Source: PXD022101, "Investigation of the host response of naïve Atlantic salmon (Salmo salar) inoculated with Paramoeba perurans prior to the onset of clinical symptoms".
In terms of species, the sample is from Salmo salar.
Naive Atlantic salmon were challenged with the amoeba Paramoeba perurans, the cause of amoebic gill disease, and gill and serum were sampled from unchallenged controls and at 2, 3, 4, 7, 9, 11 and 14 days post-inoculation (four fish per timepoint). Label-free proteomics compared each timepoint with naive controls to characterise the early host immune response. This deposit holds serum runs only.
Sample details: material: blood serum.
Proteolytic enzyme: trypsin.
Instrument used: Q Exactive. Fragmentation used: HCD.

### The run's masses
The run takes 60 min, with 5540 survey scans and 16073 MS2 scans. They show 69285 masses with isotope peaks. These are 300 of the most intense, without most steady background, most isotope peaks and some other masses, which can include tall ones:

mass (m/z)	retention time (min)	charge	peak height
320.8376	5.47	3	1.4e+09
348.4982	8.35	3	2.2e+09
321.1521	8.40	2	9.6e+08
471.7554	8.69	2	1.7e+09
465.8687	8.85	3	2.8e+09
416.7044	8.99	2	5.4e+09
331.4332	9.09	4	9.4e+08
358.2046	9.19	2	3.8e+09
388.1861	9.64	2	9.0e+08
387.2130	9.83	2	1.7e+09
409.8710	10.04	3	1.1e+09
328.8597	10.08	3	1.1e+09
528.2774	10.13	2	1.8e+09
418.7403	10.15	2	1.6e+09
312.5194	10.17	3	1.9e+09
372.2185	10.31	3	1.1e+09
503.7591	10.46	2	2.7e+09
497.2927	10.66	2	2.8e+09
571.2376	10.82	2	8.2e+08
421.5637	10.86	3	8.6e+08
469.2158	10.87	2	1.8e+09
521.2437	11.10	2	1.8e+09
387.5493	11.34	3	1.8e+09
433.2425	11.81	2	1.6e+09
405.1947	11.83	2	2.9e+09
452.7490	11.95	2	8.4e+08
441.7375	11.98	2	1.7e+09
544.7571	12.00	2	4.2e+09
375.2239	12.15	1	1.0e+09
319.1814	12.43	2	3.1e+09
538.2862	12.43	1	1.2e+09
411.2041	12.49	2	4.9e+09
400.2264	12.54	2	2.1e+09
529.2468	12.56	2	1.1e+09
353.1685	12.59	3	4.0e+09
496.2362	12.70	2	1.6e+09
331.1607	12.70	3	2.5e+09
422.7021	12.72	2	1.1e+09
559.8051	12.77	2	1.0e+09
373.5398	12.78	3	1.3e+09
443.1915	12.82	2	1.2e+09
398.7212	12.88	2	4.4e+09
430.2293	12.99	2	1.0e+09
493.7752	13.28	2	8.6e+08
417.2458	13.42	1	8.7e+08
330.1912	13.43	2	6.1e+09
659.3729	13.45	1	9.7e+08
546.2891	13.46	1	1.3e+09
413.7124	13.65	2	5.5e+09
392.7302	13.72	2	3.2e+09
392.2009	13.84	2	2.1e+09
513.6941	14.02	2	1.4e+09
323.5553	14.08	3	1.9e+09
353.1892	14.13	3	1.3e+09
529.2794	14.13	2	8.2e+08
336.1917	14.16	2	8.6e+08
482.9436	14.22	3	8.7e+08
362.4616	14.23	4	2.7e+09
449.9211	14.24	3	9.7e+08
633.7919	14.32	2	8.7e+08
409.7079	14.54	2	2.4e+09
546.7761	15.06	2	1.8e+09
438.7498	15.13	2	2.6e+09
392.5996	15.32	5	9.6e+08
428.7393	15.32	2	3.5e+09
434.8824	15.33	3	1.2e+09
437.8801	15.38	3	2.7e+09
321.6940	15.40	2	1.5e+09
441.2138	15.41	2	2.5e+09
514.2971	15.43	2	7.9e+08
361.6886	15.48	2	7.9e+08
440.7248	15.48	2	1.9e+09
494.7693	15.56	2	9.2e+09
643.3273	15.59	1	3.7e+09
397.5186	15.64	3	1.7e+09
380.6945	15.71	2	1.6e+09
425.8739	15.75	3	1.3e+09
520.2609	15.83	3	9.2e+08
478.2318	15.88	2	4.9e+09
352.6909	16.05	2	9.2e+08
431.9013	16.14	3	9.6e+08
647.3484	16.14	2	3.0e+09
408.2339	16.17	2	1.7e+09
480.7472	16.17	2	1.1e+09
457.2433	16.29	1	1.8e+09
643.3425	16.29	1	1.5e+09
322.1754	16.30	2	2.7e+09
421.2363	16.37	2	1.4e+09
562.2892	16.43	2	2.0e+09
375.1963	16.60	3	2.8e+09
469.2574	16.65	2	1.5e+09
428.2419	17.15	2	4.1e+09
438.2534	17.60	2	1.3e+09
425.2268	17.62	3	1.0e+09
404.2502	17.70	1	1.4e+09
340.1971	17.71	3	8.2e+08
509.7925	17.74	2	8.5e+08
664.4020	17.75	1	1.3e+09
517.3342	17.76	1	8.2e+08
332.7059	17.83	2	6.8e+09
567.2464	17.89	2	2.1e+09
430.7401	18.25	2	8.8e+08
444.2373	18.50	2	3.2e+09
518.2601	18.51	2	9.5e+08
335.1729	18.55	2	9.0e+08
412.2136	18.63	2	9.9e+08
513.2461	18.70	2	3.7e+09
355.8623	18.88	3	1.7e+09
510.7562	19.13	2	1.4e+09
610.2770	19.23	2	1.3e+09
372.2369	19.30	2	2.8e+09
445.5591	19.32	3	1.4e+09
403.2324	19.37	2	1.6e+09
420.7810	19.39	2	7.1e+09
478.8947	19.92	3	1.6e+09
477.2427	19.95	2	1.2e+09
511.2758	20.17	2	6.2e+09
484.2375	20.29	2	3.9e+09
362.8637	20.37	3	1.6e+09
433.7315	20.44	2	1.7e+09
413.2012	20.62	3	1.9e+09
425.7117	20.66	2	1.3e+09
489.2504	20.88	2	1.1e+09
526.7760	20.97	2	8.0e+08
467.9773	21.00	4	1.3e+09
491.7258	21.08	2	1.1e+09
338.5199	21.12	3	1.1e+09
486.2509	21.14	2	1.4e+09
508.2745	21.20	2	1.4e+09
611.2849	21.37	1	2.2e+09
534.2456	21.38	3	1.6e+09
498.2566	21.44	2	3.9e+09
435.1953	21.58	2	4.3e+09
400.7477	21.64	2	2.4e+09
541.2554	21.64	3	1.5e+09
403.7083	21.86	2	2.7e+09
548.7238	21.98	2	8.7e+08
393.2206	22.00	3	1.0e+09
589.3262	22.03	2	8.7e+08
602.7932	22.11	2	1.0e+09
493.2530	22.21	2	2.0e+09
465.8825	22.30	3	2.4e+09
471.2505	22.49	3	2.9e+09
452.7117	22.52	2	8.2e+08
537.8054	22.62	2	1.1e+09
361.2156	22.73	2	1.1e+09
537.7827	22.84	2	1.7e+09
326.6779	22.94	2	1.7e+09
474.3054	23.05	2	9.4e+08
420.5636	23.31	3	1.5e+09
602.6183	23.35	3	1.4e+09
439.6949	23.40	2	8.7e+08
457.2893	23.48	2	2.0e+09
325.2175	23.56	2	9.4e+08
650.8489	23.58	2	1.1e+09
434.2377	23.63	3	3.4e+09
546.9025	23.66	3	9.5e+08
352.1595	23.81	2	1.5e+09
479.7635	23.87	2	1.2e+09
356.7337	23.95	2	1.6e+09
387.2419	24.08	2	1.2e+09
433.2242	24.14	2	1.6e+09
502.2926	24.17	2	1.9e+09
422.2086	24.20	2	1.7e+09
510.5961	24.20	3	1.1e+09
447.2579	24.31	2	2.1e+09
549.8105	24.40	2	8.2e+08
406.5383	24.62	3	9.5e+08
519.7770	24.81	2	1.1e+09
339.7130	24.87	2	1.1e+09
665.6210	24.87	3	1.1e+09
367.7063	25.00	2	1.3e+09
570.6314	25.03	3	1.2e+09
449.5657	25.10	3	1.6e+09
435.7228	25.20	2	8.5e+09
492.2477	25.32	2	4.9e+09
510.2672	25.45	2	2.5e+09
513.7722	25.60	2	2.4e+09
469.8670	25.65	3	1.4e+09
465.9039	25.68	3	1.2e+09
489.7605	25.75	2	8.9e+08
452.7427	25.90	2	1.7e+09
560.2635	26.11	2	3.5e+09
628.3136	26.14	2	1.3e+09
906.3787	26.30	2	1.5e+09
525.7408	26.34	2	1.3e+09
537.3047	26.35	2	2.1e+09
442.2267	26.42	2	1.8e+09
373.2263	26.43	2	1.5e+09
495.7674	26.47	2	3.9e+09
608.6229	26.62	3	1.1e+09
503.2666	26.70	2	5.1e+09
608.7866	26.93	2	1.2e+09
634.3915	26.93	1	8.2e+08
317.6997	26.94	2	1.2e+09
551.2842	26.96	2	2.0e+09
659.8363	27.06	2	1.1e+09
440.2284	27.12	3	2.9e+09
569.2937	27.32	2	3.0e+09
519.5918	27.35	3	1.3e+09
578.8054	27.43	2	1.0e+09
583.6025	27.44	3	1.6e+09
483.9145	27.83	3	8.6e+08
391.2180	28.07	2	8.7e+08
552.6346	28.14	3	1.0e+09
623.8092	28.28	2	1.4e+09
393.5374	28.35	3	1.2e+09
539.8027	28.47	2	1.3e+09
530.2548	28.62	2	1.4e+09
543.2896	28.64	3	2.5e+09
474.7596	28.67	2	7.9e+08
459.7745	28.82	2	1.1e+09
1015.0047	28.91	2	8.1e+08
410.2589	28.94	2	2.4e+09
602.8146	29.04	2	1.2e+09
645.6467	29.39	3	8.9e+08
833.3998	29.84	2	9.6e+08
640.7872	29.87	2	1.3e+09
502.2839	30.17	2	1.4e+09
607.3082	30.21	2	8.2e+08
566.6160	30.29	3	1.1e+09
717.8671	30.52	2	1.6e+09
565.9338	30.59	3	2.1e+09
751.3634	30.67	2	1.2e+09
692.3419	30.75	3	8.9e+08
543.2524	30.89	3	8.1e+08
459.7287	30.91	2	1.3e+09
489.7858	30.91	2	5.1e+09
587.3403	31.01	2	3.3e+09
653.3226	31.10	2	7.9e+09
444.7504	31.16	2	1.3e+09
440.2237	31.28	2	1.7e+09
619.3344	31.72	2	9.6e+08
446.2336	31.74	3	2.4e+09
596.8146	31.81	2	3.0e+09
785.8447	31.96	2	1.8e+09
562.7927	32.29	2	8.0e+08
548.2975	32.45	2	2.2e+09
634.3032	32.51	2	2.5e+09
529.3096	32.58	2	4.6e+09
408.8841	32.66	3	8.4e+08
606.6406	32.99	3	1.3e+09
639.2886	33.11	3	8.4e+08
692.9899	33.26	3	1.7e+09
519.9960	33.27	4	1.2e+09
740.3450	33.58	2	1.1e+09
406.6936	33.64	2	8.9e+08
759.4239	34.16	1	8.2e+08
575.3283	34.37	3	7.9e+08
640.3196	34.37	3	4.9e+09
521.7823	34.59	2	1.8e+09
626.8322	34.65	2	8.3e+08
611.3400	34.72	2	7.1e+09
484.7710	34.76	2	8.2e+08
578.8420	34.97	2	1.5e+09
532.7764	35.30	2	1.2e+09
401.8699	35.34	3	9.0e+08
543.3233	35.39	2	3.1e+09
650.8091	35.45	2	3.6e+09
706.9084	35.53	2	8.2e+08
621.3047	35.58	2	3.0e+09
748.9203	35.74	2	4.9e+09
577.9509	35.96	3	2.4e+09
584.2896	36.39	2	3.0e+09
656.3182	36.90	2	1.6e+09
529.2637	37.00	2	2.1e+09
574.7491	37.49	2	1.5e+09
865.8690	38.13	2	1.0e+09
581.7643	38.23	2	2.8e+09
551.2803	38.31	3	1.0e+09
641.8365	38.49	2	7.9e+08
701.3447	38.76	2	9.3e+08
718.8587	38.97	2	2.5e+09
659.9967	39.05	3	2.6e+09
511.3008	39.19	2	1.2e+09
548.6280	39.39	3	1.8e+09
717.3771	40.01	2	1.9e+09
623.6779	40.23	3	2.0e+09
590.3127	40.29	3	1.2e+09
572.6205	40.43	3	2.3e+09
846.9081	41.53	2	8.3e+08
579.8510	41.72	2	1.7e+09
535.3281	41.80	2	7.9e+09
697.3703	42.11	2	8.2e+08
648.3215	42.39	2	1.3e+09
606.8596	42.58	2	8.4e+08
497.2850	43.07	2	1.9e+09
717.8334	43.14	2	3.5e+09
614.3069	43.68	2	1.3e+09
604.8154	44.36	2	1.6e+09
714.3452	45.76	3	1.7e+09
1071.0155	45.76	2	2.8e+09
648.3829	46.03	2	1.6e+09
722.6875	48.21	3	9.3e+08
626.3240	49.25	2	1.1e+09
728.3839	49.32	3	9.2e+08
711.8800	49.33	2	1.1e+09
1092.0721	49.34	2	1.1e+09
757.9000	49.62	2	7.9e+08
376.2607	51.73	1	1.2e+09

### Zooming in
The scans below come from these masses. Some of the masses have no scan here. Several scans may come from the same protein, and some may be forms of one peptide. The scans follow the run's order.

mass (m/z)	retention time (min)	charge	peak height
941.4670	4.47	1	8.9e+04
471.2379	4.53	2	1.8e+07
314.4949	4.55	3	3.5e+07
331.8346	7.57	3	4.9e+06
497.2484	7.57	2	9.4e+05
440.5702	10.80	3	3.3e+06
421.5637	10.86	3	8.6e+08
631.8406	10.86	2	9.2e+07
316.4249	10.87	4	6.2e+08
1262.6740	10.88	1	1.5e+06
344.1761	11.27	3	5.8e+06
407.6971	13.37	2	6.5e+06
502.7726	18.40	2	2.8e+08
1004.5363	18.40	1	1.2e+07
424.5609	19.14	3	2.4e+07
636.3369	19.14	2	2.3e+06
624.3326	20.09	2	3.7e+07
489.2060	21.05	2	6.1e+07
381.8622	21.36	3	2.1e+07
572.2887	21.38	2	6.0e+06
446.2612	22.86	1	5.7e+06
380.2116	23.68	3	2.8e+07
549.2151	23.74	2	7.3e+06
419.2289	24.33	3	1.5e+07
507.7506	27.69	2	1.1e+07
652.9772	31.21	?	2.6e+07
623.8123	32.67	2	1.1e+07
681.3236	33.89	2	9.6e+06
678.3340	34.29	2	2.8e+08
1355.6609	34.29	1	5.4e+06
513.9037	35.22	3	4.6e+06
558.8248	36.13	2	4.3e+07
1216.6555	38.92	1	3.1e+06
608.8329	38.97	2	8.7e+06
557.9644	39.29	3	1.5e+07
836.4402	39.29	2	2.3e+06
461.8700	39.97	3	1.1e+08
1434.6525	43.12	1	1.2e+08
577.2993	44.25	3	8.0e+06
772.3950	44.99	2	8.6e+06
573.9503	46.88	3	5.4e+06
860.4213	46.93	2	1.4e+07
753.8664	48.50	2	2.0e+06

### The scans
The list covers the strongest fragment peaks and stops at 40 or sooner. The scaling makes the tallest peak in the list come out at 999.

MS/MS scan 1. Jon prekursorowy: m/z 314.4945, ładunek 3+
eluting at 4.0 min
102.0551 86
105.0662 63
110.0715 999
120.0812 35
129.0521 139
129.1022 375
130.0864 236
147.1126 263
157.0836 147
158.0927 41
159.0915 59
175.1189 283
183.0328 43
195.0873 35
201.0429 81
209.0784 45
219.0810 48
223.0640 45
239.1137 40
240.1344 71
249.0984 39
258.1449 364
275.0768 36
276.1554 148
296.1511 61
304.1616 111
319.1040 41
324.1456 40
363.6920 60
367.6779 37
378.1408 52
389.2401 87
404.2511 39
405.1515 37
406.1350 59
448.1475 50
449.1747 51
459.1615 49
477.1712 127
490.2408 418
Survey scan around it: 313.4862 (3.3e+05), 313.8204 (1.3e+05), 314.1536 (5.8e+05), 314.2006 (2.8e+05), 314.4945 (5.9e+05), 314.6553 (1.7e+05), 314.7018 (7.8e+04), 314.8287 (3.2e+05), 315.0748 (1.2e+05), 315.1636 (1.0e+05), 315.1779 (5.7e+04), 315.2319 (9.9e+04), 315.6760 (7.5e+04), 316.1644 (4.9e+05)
Peaks accounted for:
102.0551  imm(E)
110.0715  imm(H)
129.1022  y1-18
130.0864  y1-17
147.1126  y1
239.1137  int(TH)
258.1449  y2-18
276.1554  y2
363.6920  y6(2+)
389.2401  y3
Proposed peptide: NTHEALEK [99%]

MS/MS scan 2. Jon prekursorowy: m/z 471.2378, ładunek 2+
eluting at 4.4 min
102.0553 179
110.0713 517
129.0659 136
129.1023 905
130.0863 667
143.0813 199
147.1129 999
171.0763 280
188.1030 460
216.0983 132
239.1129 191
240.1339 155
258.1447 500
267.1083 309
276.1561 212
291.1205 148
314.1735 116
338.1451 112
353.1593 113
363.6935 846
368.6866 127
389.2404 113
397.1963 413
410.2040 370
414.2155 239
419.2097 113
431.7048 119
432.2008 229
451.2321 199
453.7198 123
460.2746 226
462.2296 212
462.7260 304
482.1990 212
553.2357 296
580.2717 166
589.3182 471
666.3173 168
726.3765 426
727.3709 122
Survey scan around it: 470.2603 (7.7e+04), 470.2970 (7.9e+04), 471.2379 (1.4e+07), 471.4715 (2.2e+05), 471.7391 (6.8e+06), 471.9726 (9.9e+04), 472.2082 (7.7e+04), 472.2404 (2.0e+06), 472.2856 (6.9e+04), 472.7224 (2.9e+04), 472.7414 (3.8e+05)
The same neutral mass as scan 1, at another charge and at about the same time. Shared peaks include scan 1's y1, y2, y3 and y6(2+).
Peaks accounted for:
102.0553  imm(E)
110.0713  imm(H)
129.1023  y1-18
130.0863  y1-17
147.1129  y1
188.1030  a2
216.0983  b2
239.1129  int(TH)
258.1447  y2-18
267.1083  int(HE)
276.1561  y2
314.1735  int(EAL)
338.1451  int(HEA)
353.1593  b3
363.6935  y6(2+)
389.2404  y3
414.2155  y7(2+)
451.2321  int(HEAL)
460.2746  y4
462.2296  precursor-18(2+)
462.7260  precursor-17(2+)
482.1990  b4
553.2357  b5
589.3182  y5
666.3173  b6
726.3765  y6
Proposed peptide: NTHEALEK [99%]

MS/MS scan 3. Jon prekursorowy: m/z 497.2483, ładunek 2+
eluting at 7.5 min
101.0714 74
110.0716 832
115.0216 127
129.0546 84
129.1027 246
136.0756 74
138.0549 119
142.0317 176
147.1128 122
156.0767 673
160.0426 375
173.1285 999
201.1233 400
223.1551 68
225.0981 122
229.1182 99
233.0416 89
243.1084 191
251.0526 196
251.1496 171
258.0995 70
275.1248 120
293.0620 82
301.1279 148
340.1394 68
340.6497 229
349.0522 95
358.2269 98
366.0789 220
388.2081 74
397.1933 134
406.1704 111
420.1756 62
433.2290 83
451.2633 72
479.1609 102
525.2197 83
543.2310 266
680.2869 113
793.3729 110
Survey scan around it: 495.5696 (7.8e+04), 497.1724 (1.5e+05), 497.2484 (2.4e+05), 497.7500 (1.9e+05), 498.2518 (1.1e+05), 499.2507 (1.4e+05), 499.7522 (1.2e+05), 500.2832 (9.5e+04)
Peaks accounted for:
110.0716  imm(H)
136.0756  imm(Y)
156.0767  y1
173.1285  a2
201.1233  b2
223.1551  int(LH-28)
225.0981  y2-18
243.1084  y2
251.1496  int(LH)
275.1248  int(HH)
301.1279  int(HY)
340.6497  y5(2+)
388.2081  int(LHH)
397.1933  y6(2+)
406.1704  y3
451.2633  b4
525.2197  y4-18
543.2310  y4
680.2869  y5
793.3729  y6
Proposed peptide: TVLHHYSH [99%]

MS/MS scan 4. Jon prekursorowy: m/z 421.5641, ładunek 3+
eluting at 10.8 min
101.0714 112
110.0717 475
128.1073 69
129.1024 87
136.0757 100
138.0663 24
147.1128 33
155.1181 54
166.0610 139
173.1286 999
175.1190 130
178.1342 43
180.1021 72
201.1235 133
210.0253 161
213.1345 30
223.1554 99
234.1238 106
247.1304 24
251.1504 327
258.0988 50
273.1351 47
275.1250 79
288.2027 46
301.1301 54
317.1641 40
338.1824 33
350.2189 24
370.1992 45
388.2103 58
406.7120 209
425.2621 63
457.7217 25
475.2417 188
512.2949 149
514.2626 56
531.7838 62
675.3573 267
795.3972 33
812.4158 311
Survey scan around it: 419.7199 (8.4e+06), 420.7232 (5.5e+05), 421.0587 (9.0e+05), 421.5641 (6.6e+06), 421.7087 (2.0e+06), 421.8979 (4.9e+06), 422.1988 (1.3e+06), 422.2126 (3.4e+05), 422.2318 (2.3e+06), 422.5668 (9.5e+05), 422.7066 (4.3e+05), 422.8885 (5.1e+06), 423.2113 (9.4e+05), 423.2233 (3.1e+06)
Against scan 3, this peptide measures about 269.19 Da heavier. Shared peaks include scan 3's b2. Shifted by that mass, divided by the ion's charge: scan 3's y1 to 425.2621 (y3 here), y2 to 512.2949 (y4 here), y3 to 675.3573 (y5 here), y4 to 812.4158 (y6 here), y5(2+) to 475.2417 (y7(2+) here).
Peaks accounted for:
110.0717  imm(H)
136.0757  imm(Y)
173.1286  a2
175.1190  y1
201.1235  b2
213.1345  y3(2+)
223.1554  int(LH-28)
247.1304  int(HH-28)
251.1504  int(LH)
273.1351  int(HY-28)
275.1250  int(HH)
288.2027  y2
301.1301  int(HY)
317.1641  y7(3+)
338.1824  y5(2+)
350.2189  int(VLH)
388.2103  int(LHH)
406.7120  y6(2+)
425.2621  y3
475.2417  y7(2+)
512.2949  y4
531.7838  y8(2+)
675.3573  y5
795.3972  y6-17
812.4158  y6
Proposed peptide: TVLHHYSHLR [99%]

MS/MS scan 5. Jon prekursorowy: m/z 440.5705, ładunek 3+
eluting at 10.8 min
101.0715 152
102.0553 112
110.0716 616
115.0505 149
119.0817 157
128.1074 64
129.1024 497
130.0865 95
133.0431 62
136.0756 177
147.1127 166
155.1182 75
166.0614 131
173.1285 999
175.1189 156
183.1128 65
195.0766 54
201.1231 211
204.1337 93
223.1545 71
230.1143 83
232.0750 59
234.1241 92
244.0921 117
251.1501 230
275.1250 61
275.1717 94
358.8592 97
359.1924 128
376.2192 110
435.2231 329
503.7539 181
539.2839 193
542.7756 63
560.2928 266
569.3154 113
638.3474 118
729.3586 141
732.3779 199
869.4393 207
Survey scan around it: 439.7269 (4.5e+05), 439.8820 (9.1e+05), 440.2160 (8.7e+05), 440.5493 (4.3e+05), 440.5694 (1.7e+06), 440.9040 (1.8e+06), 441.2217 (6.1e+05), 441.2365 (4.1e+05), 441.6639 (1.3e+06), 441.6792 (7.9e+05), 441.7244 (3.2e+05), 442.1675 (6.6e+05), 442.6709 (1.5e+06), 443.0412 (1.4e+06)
Relative to scan 4, the neutral mass is about 57.02 Da heavier. The peaks in common include scan 4's b2 and y1. Moved by the same mass, divided by the ion's charge: that scan's y4 to 569.3154, y5 to 732.3779, y6 to 869.4393, y6(2+) to 435.2231, y7(2+) to 503.7539.
Peaks accounted for:
110.0716  imm(H)
136.0756  imm(Y)
173.1285  a2
175.1189  y1
183.1128  b2-18
201.1231  b2
223.1545  int(LH-28)
251.1501  int(LH)
275.1250  int(HH)
435.2231  y6(2+)
503.7539  y7(2+)
560.2928  y8(2+)
569.3154  y4
732.3779  y5
869.4393  y6
Proposed peptide: TVLHHYSH(cam)LR [70%]

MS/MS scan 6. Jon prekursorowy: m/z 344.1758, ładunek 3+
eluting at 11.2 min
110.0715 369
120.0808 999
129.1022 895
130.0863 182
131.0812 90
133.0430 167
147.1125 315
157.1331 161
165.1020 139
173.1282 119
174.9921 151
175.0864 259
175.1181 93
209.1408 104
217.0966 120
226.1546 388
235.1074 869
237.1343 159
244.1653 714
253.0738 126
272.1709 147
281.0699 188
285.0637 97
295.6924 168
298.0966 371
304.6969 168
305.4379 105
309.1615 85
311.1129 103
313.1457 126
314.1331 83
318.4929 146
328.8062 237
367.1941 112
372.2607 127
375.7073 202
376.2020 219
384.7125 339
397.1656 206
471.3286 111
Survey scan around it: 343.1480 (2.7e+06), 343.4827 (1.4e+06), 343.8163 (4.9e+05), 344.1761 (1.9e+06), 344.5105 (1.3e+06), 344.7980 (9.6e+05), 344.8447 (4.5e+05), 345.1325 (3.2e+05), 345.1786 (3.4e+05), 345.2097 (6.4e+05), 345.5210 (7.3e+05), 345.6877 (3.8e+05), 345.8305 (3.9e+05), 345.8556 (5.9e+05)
Peaks accounted for:
110.0715  imm(H)
120.0808  imm(F)
129.1022  y1-18
130.0863  y1-17
133.0430  imm(C(cam))
147.1125  y1
209.1408  int(HV-28)
226.1546  y2-18
235.1074  a2
237.1343  int(HV)
244.1653  y2
298.0966  int(C(cam)H)
304.6969  y5(2+)
372.2607  y3
376.2020  y6-17(2+)
384.7125  y6(2+)
397.1656  int(C(cam)HV)
471.3286  y4
Proposed peptide: DFC(cam)HVKPK [99%]

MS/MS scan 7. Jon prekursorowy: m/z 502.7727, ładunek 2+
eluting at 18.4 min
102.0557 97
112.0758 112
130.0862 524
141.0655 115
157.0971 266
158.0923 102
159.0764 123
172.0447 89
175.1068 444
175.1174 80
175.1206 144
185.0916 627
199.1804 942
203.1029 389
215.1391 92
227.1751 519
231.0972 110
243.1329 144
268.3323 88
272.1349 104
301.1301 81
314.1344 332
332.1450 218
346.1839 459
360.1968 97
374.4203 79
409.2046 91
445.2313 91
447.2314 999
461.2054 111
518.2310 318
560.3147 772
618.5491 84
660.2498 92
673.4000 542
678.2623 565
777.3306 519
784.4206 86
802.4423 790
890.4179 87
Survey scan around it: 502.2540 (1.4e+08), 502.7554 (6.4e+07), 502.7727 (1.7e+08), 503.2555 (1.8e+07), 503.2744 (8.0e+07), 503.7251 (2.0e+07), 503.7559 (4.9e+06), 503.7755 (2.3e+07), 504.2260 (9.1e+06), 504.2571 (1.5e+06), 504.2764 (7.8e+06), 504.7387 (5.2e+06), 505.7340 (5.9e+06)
Peaks accounted for:
102.0557  imm(E)
141.0655  int(SA-18)
158.0923  y1-17
159.0764  int(SA)
175.1068  a2
175.1174  y1
185.0916  b2-18
203.1029  b2
215.1391  int(EL-28)
231.0972  int(TE)
243.1329  int(EL)
272.1349  y2-17
314.1344  b3-18
332.1450  b3
360.1968  y3
445.2313  b4
447.2314  y4
560.3147  y5
673.4000  y6
802.4423  y7
Proposed peptide: TTELISANR [99%]
Probably co-isolated: LLVC(cam)GDGGGR (2+), giving y1 175.1206, b2 227.1751, y4 346.1839, y6 518.2310, y7 678.2623, y8 777.3306, y9 890.4179

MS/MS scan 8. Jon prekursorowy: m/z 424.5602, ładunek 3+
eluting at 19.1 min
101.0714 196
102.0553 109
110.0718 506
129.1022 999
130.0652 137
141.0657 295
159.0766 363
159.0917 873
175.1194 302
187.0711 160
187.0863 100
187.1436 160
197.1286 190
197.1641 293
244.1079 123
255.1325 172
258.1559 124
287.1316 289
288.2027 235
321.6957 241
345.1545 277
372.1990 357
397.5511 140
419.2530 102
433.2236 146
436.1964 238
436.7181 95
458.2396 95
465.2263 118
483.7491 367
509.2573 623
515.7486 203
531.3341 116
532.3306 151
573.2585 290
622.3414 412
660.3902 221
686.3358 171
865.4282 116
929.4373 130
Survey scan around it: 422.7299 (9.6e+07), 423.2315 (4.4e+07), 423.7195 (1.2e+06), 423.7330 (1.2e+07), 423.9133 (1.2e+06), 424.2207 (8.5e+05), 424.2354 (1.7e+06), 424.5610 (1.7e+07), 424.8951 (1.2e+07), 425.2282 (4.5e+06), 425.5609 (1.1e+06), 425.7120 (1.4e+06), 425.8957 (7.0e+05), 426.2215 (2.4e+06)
Peaks accounted for:
110.0718  imm(H)
159.0917  imm(W)
175.1194  y1
255.1325  y4-64(2+)
258.1559  y2-64
287.1316  y4(2+)
345.1545  int(TGW)
372.1990  y3-64
433.2236  y7-64(2+)
436.1964  y3
436.7181  y6(2+)
458.2396  int(LTGW)
465.2263  y7(2+)
483.7491  y8-64(2+)
509.2573  y4-64
515.7486  y8(2+)
573.2585  y4
622.3414  y5-64
686.3358  y5
929.4373  y7
Proposed peptide: KLTGWLHNM(ox)R [99%]

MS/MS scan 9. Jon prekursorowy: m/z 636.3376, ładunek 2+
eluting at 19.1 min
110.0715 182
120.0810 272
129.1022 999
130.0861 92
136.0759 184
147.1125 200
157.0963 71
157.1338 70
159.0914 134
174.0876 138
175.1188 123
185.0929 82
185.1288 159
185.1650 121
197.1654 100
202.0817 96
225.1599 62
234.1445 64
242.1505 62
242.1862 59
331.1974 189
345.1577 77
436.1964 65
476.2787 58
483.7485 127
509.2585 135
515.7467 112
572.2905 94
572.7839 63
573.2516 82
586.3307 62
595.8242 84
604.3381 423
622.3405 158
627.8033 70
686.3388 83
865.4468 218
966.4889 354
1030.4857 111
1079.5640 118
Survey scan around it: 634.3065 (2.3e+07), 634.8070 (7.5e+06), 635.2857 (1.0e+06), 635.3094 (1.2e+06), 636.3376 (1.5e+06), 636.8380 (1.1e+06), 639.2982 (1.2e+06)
The same neutral mass as scan 8, in a different charge state and at about the same time. Shared peaks include scan 8's y1, y3, y4, y5 and y8(2+).
Peaks accounted for:
110.0715  imm(H)
159.0914  imm(W)
175.1188  y1
225.1599  b2-17
242.1862  b2
345.1577  int(TGW)
436.1964  y3
483.7485  y8-64(2+)
509.2585  y4-64
515.7467  y8(2+)
572.2905  y9(2+)
573.2516  y4
586.3307  b5
604.3381  precursor-64(2+)
622.3405  y5-64
686.3388  y5
865.4468  y7-64
966.4889  y8-64
1030.4857  y8
Proposed peptide: KLTGWLHNM(ox)R [99%]

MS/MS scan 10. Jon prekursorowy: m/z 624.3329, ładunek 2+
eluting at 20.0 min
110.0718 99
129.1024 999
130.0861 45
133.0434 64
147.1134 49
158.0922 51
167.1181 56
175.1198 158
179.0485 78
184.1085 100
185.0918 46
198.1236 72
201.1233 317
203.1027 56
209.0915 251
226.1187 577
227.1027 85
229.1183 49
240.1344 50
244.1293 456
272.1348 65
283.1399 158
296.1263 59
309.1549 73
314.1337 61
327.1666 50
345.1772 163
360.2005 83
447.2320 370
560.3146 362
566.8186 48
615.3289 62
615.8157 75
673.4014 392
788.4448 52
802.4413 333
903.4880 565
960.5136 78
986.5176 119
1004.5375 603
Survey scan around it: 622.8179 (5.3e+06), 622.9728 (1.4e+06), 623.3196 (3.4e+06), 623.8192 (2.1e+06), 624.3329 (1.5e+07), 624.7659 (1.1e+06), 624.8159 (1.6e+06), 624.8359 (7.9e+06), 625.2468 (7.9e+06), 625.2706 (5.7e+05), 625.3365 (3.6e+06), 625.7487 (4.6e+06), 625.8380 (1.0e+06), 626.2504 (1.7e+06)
Compared with scan 7, this peptide measures about 243.12 Da heavier. Shared peaks include that scan's y1, y3, y4, y5, y6 and y7.
Peaks accounted for:
158.0922  y1-17
175.1198  y1
185.0918  int(TT-18)
201.1233  int(IS)
203.1027  int(TT)
226.1187  b2-18
227.1027  b2-17
244.1293  b2
272.1348  y2-17
327.1666  b3-18
345.1772  b3
360.2005  y3
447.2320  y4
560.3146  y5
566.8186  y10(2+)
615.3289  precursor-18(2+)
615.8157  precursor-17(2+)
673.4014  y6
802.4413  y7
903.4880  y8
986.5176  y9-18
1004.5375  y9
Proposed peptide: DKTTELISANR [99%]

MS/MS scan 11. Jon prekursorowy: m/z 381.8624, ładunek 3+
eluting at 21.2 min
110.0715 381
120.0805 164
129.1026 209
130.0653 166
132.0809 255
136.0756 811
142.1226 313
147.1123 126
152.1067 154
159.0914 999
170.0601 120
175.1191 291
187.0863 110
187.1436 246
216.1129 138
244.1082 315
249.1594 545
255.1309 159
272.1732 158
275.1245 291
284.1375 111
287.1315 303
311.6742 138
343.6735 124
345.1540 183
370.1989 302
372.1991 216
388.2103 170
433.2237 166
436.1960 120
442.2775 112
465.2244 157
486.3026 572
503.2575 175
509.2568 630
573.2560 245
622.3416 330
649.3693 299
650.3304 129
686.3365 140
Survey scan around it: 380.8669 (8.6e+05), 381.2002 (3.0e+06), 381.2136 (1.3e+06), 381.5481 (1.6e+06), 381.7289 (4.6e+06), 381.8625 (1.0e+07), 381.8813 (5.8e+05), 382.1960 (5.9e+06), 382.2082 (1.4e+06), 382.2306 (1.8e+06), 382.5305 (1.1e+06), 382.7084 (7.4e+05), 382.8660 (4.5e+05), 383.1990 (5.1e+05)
Compared with scan 8, this peptide measures about 128.09 Da lighter. Shared peaks include that scan's y1, y3, y4, y4(2+), y5 and y7(2+).
Peaks accounted for:
110.0715  imm(H)
159.0914  imm(W)
175.1191  y1
187.1436  a2
255.1309  y4-64(2+)
287.1315  y4(2+)
311.6742  y5-64(2+)
343.6735  y5(2+)
345.1540  int(TGW)
372.1991  y3-64
433.2237  y7-64(2+)
436.1960  y3
465.2244  y7(2+)
509.2568  y4-64
573.2560  y4
622.3416  y5-64
686.3365  y5
Proposed peptide: LTGWLHNM(ox)R [99%]

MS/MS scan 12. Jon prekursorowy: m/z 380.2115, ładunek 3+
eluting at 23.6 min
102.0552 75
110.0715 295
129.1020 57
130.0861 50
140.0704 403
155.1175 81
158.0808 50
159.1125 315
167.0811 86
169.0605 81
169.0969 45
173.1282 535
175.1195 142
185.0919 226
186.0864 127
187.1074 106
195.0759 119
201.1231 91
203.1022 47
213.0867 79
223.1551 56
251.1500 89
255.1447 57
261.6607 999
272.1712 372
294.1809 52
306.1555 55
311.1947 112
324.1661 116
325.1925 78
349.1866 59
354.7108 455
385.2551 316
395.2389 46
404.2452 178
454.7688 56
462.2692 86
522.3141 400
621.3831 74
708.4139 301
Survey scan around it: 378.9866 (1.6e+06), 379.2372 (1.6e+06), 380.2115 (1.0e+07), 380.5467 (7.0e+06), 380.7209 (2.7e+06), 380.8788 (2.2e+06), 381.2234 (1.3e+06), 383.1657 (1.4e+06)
Peaks accounted for:
102.0552  a1
110.0715  imm(H)
159.1125  int(VS-28)
169.0969  int(VS-18)
173.1282  int(TV-28)
175.1195  y1
187.1074  int(VS)
201.1231  int(TV)
203.1022  a2
213.0867  b2-18
223.1551  int(HL-28)
251.1500  int(HL)
255.1447  y2-17
261.6607  y4(2+)
272.1712  y2
306.1555  int(SVH-18)
311.1947  y5(2+)
324.1661  int(SVH)
354.7108  y6(2+)
385.2551  y3
395.2389  y7-18(2+)
404.2452  y7(2+)
454.7688  y8(2+)
522.3141  y4
621.3831  y5
708.4139  y6
Proposed peptide: ETTVSVHLPR [99%]

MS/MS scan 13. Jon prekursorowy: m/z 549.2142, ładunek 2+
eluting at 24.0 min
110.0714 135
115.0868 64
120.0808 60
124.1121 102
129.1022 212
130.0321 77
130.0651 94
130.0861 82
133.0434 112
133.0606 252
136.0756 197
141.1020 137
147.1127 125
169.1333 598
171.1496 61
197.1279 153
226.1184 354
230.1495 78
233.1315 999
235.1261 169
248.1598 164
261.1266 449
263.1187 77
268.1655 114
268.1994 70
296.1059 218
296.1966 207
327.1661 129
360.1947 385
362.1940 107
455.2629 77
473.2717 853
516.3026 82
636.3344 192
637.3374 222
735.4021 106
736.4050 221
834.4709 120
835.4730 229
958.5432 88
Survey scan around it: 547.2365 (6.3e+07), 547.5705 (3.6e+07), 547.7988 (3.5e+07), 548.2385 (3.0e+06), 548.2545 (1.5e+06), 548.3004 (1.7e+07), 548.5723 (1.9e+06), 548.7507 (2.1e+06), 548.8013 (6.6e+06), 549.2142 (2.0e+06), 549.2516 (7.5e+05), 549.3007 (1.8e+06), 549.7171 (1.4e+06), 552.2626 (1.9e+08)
Peaks accounted for: none made
Proposed peptide: unidentified

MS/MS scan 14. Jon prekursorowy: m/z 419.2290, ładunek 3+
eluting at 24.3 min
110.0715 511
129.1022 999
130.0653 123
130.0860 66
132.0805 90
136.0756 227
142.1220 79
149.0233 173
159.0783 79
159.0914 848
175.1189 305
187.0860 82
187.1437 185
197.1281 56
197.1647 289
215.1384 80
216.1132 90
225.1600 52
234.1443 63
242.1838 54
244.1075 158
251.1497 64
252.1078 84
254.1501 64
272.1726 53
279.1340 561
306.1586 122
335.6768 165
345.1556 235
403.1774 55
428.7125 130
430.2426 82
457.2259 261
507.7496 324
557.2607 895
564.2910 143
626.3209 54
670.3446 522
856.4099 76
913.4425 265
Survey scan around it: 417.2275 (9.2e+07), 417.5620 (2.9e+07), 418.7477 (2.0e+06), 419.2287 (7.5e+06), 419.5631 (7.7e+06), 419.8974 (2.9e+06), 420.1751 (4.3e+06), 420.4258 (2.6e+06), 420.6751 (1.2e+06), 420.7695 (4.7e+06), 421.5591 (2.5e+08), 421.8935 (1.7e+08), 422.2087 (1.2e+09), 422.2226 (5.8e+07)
Against scan 8, the neutral mass is about 15.99 Da lighter. Recurring here: that scan's y1. Shifted by that mass, divided by the ion's charge: scan 8's y4 to 557.2607, y4(2+) to 279.1340, y5 to 670.3446, y6(2+) to 428.7125, y7 to 913.4425.
Peaks accounted for:
110.0715  imm(H)
159.0914  imm(W)
175.1189  y1
187.1437  int(LT-28)
197.1281  int(LT-18)
215.1384  int(LT)
216.1132  int(GW-28)
225.1600  b2-17
242.1838  b2
244.1075  int(GW)
251.1497  int(LH)
252.1078  int(HN)
279.1340  y4(2+)
306.1586  y2
335.6768  y5(2+)
345.1556  int(TGW)
403.1774  y3-17
428.7125  y6(2+)
457.2259  y7(2+)
507.7496  y8(2+)
557.2607  y4
564.2910  y9(2+)
670.3446  y5
913.4425  y7
Proposed peptide: KLTGWLHNMR [99%]

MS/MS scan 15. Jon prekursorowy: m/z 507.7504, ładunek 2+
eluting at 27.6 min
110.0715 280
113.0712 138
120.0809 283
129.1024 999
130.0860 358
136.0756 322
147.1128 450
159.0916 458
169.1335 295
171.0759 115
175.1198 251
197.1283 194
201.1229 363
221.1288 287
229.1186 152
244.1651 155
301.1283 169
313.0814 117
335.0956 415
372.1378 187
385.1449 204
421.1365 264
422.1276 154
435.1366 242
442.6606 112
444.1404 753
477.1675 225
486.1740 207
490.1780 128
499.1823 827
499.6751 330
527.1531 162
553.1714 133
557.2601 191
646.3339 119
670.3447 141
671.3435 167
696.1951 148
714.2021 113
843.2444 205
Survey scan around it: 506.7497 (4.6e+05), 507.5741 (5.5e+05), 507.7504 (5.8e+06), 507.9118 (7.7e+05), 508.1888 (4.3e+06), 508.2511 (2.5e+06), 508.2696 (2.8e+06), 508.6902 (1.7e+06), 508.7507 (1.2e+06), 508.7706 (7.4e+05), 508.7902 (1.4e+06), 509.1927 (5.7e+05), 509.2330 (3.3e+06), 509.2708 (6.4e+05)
Compared with scan 14, this peptide measures about 241.18 Da lighter. The peaks in common include that scan's y1, y4 and y5.
Peaks accounted for:
110.0715  imm(H)
159.0916  imm(W)
175.1198  y1
557.2601  y4
670.3447  y5
Proposed peptide: TGWLHNMR [65%]

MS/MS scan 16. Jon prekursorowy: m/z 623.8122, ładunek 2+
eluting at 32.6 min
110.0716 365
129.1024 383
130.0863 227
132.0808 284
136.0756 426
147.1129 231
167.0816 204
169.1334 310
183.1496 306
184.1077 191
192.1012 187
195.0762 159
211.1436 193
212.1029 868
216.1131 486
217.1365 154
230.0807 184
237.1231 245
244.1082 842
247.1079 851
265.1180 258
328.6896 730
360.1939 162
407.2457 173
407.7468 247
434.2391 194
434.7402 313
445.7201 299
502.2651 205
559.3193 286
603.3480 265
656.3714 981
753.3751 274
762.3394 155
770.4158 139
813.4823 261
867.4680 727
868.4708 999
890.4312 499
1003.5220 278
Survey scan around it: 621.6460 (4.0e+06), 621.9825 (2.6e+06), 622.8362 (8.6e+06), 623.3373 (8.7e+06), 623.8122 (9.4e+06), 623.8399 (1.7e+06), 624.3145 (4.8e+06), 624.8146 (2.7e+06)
Peaks accounted for:
110.0716  imm(H)
129.1024  y1-18
130.0863  y1-17
147.1129  y1
216.1131  a2
244.1082  b2
445.7201  y7(2+)
502.2651  y8(2+)
753.3751  y6
890.4312  y7
1003.5220  y8
Proposed peptide: GWLHELVNEK, carrying a sodium ion in place of a proton (+21.982 Da) at an undetermined site [40%]

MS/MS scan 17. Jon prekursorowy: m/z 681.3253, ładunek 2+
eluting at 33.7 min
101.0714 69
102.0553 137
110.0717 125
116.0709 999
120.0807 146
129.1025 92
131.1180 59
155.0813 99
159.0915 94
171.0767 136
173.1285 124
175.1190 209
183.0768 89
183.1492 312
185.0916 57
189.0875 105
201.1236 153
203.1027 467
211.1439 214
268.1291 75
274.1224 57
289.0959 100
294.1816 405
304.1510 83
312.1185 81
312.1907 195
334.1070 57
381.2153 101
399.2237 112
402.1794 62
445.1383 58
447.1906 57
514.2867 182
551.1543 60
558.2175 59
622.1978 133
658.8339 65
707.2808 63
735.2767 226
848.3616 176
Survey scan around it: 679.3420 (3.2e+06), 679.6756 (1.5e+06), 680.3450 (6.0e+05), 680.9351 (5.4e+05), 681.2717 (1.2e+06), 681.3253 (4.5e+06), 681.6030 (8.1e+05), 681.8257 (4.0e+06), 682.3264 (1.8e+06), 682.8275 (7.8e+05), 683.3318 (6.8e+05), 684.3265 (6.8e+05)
Peaks accounted for:
101.0714  imm(Q)
116.0709  y1
185.0916  y2-18
203.1027  y2
274.1224  b2
294.1816  int(PIT-18)
304.1510  y3
312.1907  int(PIT)
334.1070  int(M(ox)DA)
399.2237  y4-18
402.1794  b3
447.1906  int(M(ox)DAI)
514.2867  y5
707.2808  a6
735.2767  b6
848.3616  b7
Proposed peptide: IC(cam)QM(ox)DAIPITSP [99%]

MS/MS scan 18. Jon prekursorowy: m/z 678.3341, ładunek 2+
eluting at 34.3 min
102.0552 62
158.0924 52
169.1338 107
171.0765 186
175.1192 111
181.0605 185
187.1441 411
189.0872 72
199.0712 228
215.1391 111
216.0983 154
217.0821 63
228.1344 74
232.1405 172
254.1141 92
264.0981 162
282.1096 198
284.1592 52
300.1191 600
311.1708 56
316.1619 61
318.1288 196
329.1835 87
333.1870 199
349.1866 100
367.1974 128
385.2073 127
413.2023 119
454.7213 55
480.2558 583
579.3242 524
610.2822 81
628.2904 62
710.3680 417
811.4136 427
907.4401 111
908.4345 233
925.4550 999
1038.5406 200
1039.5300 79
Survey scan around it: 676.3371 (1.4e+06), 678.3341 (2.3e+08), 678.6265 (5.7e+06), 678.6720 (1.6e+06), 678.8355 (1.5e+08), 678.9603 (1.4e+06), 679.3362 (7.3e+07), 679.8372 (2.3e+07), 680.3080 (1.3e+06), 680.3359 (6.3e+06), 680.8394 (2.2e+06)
Peaks accounted for:
102.0552  a1
158.0924  y1-17
175.1192  y1
187.1441  int(TI-28)
189.0872  a2
199.0712  b2-18
215.1391  int(TI)
216.0983  int(NT)
217.0821  b2
228.1344  int(IN)
232.1405  y2
300.1191  b3-18
311.1708  int(TIN-18)
316.1619  y3-17
318.1288  b3
329.1835  int(TIN)
333.1870  y3
413.2023  b4-18
454.7213  y8-17(2+)
480.2558  y4
579.3242  y5
628.2904  b6-18
710.3680  y6
811.4136  y7
907.4401  y8-18
908.4345  y8-17
925.4550  y8
1038.5406  y9
Proposed peptide: ESTINTMVFTGR [99%]

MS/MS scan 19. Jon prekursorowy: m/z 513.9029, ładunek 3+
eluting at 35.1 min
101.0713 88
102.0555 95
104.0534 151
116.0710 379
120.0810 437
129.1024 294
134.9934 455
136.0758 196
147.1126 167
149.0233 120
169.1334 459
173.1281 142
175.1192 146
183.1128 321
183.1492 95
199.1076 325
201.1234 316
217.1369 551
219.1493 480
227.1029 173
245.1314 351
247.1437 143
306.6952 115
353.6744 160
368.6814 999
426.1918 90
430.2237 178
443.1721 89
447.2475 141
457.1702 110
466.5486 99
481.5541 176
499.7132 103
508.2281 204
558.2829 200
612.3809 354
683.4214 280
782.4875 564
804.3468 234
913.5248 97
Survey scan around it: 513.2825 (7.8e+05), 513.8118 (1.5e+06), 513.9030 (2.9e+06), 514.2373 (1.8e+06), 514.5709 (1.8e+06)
Peaks accounted for:
101.0713  imm(Q)
104.0534  imm(M)
116.0710  y1
430.2237  b3
457.1702  b7(2+)
508.2281  precursor-17(3+)
558.2829  b4
Proposed peptide: RIC(cam)QMDAIPITSP, carrying a calcium ion in place of two protons (+37.947 Da) at an undetermined site [40%]

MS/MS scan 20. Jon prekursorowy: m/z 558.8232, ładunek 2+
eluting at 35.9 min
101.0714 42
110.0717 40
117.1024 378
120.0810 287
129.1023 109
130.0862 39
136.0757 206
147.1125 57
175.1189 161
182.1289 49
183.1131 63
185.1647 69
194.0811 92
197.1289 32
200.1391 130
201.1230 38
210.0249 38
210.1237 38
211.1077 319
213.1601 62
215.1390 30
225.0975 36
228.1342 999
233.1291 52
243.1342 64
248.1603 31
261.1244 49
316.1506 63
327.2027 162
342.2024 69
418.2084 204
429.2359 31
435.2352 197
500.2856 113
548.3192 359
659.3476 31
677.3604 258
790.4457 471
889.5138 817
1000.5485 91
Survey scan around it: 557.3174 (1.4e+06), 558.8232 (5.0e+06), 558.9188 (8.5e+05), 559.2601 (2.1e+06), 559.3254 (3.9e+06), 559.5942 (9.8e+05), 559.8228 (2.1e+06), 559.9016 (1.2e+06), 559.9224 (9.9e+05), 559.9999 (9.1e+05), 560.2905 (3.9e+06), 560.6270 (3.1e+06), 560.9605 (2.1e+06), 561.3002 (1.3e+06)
Peaks accounted for:
101.0714  imm(Q)
136.0757  imm(Y)
175.1189  y1
185.1647  int(VL-28)
200.1391  a2
210.1237  b2-18
211.1077  b2-17
213.1601  int(VL)
215.1390  int(LE-28)
228.1342  b2
233.1291  int(PY-28)
243.1342  int(LE)
261.1244  int(PY)
327.2027  b3
342.2024  int(VLE)
418.2084  y3-17
435.2352  y3
500.2856  y8-18(2+)
548.3192  y4
659.3476  y5-18
677.3604  y5
790.4457  y6
889.5138  y7
1000.5485  y8-17
Proposed peptide: VQVLELPYR [99%]

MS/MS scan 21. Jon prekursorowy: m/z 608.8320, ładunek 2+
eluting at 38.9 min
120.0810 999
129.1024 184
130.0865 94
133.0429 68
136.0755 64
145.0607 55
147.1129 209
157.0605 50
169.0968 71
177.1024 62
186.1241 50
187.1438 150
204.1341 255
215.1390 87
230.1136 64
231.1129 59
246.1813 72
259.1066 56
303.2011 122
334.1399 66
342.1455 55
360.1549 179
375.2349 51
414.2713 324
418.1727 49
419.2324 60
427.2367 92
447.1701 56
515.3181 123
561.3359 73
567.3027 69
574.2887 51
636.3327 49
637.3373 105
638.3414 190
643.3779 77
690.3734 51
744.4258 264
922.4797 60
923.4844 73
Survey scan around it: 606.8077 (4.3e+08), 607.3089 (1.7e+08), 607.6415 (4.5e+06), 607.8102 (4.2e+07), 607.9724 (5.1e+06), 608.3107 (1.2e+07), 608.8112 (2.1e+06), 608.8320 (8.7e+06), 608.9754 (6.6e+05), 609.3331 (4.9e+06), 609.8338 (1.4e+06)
Peaks accounted for:
129.1024  y1-18
130.0865  y1-17
147.1129  y1
186.1241  y2-18
204.1341  y2
230.1136  int(ASA)
259.1066  b3
342.1455  b4-18
360.1549  b4
414.2713  y4
574.2887  b6
643.3779  y7
Proposed peptide: GNSTTLASAPIGK [95%]

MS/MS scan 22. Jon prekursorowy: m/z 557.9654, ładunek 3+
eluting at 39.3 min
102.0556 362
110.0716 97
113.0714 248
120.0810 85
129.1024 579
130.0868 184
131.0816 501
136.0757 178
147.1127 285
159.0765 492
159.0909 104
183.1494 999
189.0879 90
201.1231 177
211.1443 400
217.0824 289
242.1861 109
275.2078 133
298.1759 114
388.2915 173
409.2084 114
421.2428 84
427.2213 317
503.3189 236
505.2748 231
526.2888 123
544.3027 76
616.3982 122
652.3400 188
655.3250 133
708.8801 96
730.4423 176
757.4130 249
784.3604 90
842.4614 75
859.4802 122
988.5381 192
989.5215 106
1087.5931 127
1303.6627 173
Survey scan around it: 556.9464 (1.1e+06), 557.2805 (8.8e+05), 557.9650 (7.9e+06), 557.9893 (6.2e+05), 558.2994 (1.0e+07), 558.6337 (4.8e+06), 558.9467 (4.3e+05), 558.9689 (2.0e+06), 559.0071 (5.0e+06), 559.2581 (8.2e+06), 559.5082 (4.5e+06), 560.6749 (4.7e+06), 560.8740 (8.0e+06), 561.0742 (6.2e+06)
Peaks accounted for:
102.0556  imm(E)
129.1024  y1-18
130.0868  y1-17
131.0816  a2
147.1127  y1
159.0765  b2
183.1494  int(PL-28)
189.0879  int(SE-28)
201.1231  int(LS)
211.1443  int(PL)
217.0824  int(SE)
242.1861  int(LK)
275.2078  y2
298.1759  int(PLS)
388.2915  y3
421.2428  y7-18(2+)
427.2213  int(PLSE)
503.3189  y4
505.2748  y13(3+)
526.2888  int(PLSEV)
544.3027  y9(2+)
616.3982  y5
652.3400  y11(2+)
655.3250  int(PLSEVE)
708.8801  y12(2+)
730.4423  y6
757.4130  y13(2+)
842.4614  y7-17
859.4802  y7
988.5381  y8
1087.5931  y9
1303.6627  y11
Proposed peptide: GTPLSEVEENLDLKK [99%]

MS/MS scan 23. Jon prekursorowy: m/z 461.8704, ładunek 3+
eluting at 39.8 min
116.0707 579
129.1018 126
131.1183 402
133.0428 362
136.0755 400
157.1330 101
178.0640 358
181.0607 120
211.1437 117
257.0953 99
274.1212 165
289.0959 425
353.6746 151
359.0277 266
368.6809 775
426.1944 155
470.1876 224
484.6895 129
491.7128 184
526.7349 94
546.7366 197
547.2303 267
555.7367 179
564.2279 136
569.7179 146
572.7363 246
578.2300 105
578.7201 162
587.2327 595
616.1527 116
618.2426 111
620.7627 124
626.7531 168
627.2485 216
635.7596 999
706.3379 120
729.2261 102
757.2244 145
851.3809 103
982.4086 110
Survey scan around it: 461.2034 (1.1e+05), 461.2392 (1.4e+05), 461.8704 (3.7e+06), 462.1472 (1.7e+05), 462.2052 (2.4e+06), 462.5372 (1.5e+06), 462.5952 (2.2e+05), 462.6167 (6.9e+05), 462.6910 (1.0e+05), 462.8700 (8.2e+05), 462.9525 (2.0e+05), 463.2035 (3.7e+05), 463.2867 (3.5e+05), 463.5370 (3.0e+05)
Peaks accounted for:
116.0707  y1
133.0428  imm(C(cam))
274.1212  b2
757.2244  b6
851.3809  y8
982.4086  y9
Proposed peptide: IC(cam)QMDAIPITSP, carrying a calcium ion in place of two protons (+37.947 Da) at an undetermined site [40%]

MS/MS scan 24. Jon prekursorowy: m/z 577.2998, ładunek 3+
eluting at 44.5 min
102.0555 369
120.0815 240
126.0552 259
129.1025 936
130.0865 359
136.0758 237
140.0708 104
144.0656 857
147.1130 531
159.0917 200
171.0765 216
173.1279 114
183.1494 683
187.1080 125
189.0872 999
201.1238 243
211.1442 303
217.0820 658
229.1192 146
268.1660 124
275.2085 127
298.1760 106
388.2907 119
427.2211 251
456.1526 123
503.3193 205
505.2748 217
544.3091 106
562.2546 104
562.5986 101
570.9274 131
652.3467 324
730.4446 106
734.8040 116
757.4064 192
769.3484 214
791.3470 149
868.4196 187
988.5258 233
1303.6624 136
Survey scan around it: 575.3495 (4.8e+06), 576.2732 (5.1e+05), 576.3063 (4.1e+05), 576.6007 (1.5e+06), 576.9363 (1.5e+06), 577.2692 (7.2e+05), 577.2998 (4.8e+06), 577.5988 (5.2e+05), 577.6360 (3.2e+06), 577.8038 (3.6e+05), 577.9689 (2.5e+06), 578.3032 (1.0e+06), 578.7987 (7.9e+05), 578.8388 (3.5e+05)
Peaks accounted for:
102.0555  imm(E)
129.1025  y1-18
130.0865  y1-17
147.1130  y1
189.0872  a2
217.0820  b2
275.2085  y2
298.1760  int(PLS)
388.2907  y3
427.2211  b4
503.3193  y4
505.2748  y13(3+)
544.3091  y9(2+)
652.3467  y11(2+)
730.4446  y6
757.4064  y13(2+)
988.5258  y8
1303.6624  y11
Proposed peptide: DTPLSEVEENLDLKK [99%]

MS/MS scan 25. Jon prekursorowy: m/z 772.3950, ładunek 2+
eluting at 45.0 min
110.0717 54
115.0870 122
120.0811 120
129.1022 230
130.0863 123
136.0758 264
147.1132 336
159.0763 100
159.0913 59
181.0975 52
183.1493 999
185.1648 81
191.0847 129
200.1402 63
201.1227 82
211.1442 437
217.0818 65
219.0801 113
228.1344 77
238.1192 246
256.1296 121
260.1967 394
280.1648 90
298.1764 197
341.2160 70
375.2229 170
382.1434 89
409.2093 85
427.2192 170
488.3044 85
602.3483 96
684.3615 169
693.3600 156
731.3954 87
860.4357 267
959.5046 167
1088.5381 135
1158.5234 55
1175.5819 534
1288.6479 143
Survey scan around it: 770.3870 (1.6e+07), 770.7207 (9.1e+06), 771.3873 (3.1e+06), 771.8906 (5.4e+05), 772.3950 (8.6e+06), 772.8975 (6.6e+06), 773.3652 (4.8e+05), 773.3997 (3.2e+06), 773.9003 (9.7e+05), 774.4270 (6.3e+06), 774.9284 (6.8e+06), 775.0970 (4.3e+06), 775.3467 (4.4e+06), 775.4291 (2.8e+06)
Compared with scan 22, the neutral mass is about 128.10 Da lighter. The peaks in common include that scan's b2 and y1. Shifted by that mass: that scan's y3 to 260.1967 (y2 here), y4 to 375.2229 (y3 here), y5 to 488.3044 (y4 here), y6 to 602.3483 (y5 here), y7 to 731.3954 (y6 here).
Peaks accounted for:
129.1022  y1-18
130.0863  y1-17
147.1132  y1
159.0763  b2
183.1493  int(PL-28)
201.1227  int(LS)
211.1442  int(PL)
217.0818  int(SE)
228.1344  a3
238.1192  b3-18
256.1296  b3
260.1967  y2
280.1648  int(PLS-18)
298.1764  int(PLS)
375.2229  y3
427.2192  int(PLSE)
488.3044  y4
602.3483  y5
684.3615  b7
693.3600  y12(2+)
731.3954  y6
860.4357  y7
959.5046  y8
1088.5381  y9
1175.5819  y10
1288.6479  y11
Proposed peptide: GTPLSEVEENLDLK [99%]

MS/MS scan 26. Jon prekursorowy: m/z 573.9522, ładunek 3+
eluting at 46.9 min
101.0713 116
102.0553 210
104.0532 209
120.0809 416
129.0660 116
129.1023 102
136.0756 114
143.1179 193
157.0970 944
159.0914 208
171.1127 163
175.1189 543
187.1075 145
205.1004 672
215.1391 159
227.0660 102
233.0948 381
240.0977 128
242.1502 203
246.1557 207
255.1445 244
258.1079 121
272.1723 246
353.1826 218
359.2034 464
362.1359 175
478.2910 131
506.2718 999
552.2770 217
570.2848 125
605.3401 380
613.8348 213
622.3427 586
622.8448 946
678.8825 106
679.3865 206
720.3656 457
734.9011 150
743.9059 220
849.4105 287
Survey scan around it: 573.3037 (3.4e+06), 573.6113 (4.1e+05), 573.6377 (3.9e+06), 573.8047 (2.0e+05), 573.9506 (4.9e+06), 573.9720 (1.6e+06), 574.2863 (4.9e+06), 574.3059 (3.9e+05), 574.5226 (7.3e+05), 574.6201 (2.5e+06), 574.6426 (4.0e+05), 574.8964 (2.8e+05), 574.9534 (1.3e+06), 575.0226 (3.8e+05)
Peaks accounted for:
101.0713  imm(Q)
102.0553  a1
104.0532  imm(M)
120.0809  imm(F)
143.1179  int(GL-28)
171.1127  int(GL)
175.1189  y1
240.0977  b2-18
242.1502  int(QL)
255.1445  y2-17
258.1079  b2
272.1723  y2
353.1826  b3-18
359.2034  y3
506.2718  y4
552.2770  b5-18
570.2848  b5
605.3401  y5
720.3656  y6
849.4105  y7
Proposed peptide: EQLQAMGLEDVFSPR [99%]

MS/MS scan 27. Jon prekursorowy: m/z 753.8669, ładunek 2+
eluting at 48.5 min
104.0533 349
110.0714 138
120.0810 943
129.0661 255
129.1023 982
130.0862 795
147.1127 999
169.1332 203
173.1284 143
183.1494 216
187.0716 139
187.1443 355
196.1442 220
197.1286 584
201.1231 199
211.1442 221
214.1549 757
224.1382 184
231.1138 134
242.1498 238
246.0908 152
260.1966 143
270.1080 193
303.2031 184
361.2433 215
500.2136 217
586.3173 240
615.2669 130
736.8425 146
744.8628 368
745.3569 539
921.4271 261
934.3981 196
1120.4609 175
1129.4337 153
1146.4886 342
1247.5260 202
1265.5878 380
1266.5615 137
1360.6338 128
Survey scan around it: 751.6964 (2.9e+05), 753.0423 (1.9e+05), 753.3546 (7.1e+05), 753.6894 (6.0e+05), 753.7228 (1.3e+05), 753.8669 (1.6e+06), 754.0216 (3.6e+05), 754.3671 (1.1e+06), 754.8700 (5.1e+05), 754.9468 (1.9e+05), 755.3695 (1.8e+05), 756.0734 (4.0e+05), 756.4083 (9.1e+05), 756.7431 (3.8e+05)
Peaks accounted for:
104.0533  imm(M)
120.0810  imm(F)
129.1023  y1-18
130.0862  y1-17
147.1127  y1
214.1549  a2
224.1382  b2-18
242.1498  b2
246.0908  int(MN)
260.1966  y2
361.2433  y3
744.8628  precursor-18(2+)
745.3569  precursor-17(2+)
921.4271  y7
1146.4886  b9
1247.5260  b10
1265.5878  y10
1360.6338  b11
Proposed peptide: QIMNVFEFDTIK + a sodium ion in place of a proton (+21.982 Da) (site open) [40%]

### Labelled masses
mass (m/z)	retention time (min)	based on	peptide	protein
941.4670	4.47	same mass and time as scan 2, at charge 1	NTHEALEK	C type lectin receptor B isoform X1 (A0ABM3ERE1)
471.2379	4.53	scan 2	NTHEALEK	C type lectin receptor B isoform X1 (A0ABM3ERE1)
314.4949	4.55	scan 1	NTHEALEK	C type lectin receptor B isoform X1 (A0ABM3ERE1)
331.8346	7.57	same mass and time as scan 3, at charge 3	TVLHHYSH	C type lectin receptor B isoform X1 (A0ABM3ERE1)
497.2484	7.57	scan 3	TVLHHYSH	C type lectin receptor B isoform X1 (A0ABM3ERE1)
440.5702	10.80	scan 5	TVLHHYSH(cam)LR (uncertain)	C type lectin receptor B isoform X1 (A0ABM3ERE1), if the peptide is right
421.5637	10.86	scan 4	TVLHHYSHLR	C type lectin receptor B isoform X1 (A0ABM3ERE1)
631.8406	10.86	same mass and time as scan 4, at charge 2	TVLHHYSHLR	C type lectin receptor B isoform X1 (A0ABM3ERE1)
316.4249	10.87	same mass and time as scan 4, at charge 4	TVLHHYSHLR	C type lectin receptor B isoform X1 (A0ABM3ERE1)
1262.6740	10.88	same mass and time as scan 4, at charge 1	TVLHHYSHLR	C type lectin receptor B isoform X1 (A0ABM3ERE1)
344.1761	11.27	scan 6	DFC(cam)HVKPK	a variant or close relative of antithrombin
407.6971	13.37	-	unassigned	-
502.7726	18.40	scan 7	TTELISANR	antithrombin
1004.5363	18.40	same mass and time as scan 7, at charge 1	TTELISANR	antithrombin
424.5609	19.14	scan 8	KLTGWLHNM(ox)R	antithrombin
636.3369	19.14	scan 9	KLTGWLHNM(ox)R	antithrombin
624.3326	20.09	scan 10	DKTTELISANR	antithrombin
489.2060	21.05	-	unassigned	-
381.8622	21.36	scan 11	LTGWLHNM(ox)R	antithrombin
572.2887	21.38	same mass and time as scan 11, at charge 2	LTGWLHNM(ox)R	antithrombin
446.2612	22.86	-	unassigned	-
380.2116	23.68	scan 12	ETTVSVHLPR	a variant or close relative of antithrombin
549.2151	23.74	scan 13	unassigned	-
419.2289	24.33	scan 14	KLTGWLHNMR	antithrombin
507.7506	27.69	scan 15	TGWLHNMR (uncertain)	antithrombin, if the peptide is right
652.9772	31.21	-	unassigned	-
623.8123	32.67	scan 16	GWLHELVNEK, carrying a sodium ion in place of a proton (+21.982 Da) at an undetermined site (only a guess)	C type lectin receptor B isoform X1 (A0ABM3ERE1), if the peptide is right
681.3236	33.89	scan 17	IC(cam)QM(ox)DAIPITSP	C type lectin receptor B isoform X1 (A0ABM3ERE1)
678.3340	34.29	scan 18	ESTINTMVFTGR	antithrombin
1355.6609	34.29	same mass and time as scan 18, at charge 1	ESTINTMVFTGR	antithrombin
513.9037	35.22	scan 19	RIC(cam)QMDAIPITSP with a calcium ion in place of two protons (+37.947 Da) (unlocalised) (only a guess)	C type lectin receptor B isoform X1 (A0ABM3ERE1), if the peptide is right
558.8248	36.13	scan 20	VQVLELPYR	antithrombin
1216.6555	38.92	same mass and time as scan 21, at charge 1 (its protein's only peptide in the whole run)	GNSTTLASAPIGK	Macrophage mannose receptor 1 (A0A1S3Q8C8) (rests on one peptide)
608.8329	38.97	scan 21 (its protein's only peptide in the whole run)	GNSTTLASAPIGK	Macrophage mannose receptor 1 (A0A1S3Q8C8) (rests on one peptide)
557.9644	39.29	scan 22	GTPLSEVEENLDLKK	a variant or close relative of antithrombin
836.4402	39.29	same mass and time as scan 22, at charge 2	GTPLSEVEENLDLKK	a variant or close relative of antithrombin
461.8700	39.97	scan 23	IC(cam)QMDAIPITSP and a calcium ion in place of two protons (+37.947 Da), position not fixed by the fragments (only a guess)	C type lectin receptor B isoform X1 (A0ABM3ERE1), if the peptide is right
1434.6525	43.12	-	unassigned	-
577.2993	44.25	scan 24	DTPLSEVEENLDLKK	antithrombin
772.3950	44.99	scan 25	GTPLSEVEENLDLK	a variant or close relative of antithrombin
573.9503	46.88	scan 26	EQLQAMGLEDVFSPR	a variant or close relative of antithrombin
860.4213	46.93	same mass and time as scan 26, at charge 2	EQLQAMGLEDVFSPR	a variant or close relative of antithrombin
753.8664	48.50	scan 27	QIMNVFEFDTIK with a sodium ion in place of a proton (+21.982 Da) (unlocalised) (only a guess)	antithrombin, if the peptide is right

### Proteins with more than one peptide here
- Scans 1, 2, 3, 4 and 17: 4 peptides of C type lectin receptor B isoform X1 (LOC100136447, A0ABM3ERE1). These scans cover residues 84-93, 157-164 and 244-255 of its 255 residues. Scans 5, 16, 19 and 23 may belong here too.
- Scans 6, 7, 8, 9, 10, 11, 12, 14, 18, 20, 22, 24, 25 and 26: 12 peptides of Antithrombin-III (antithrombin, Q9PTA8) or of its close relatives. Scans 15 and 27 may belong here too.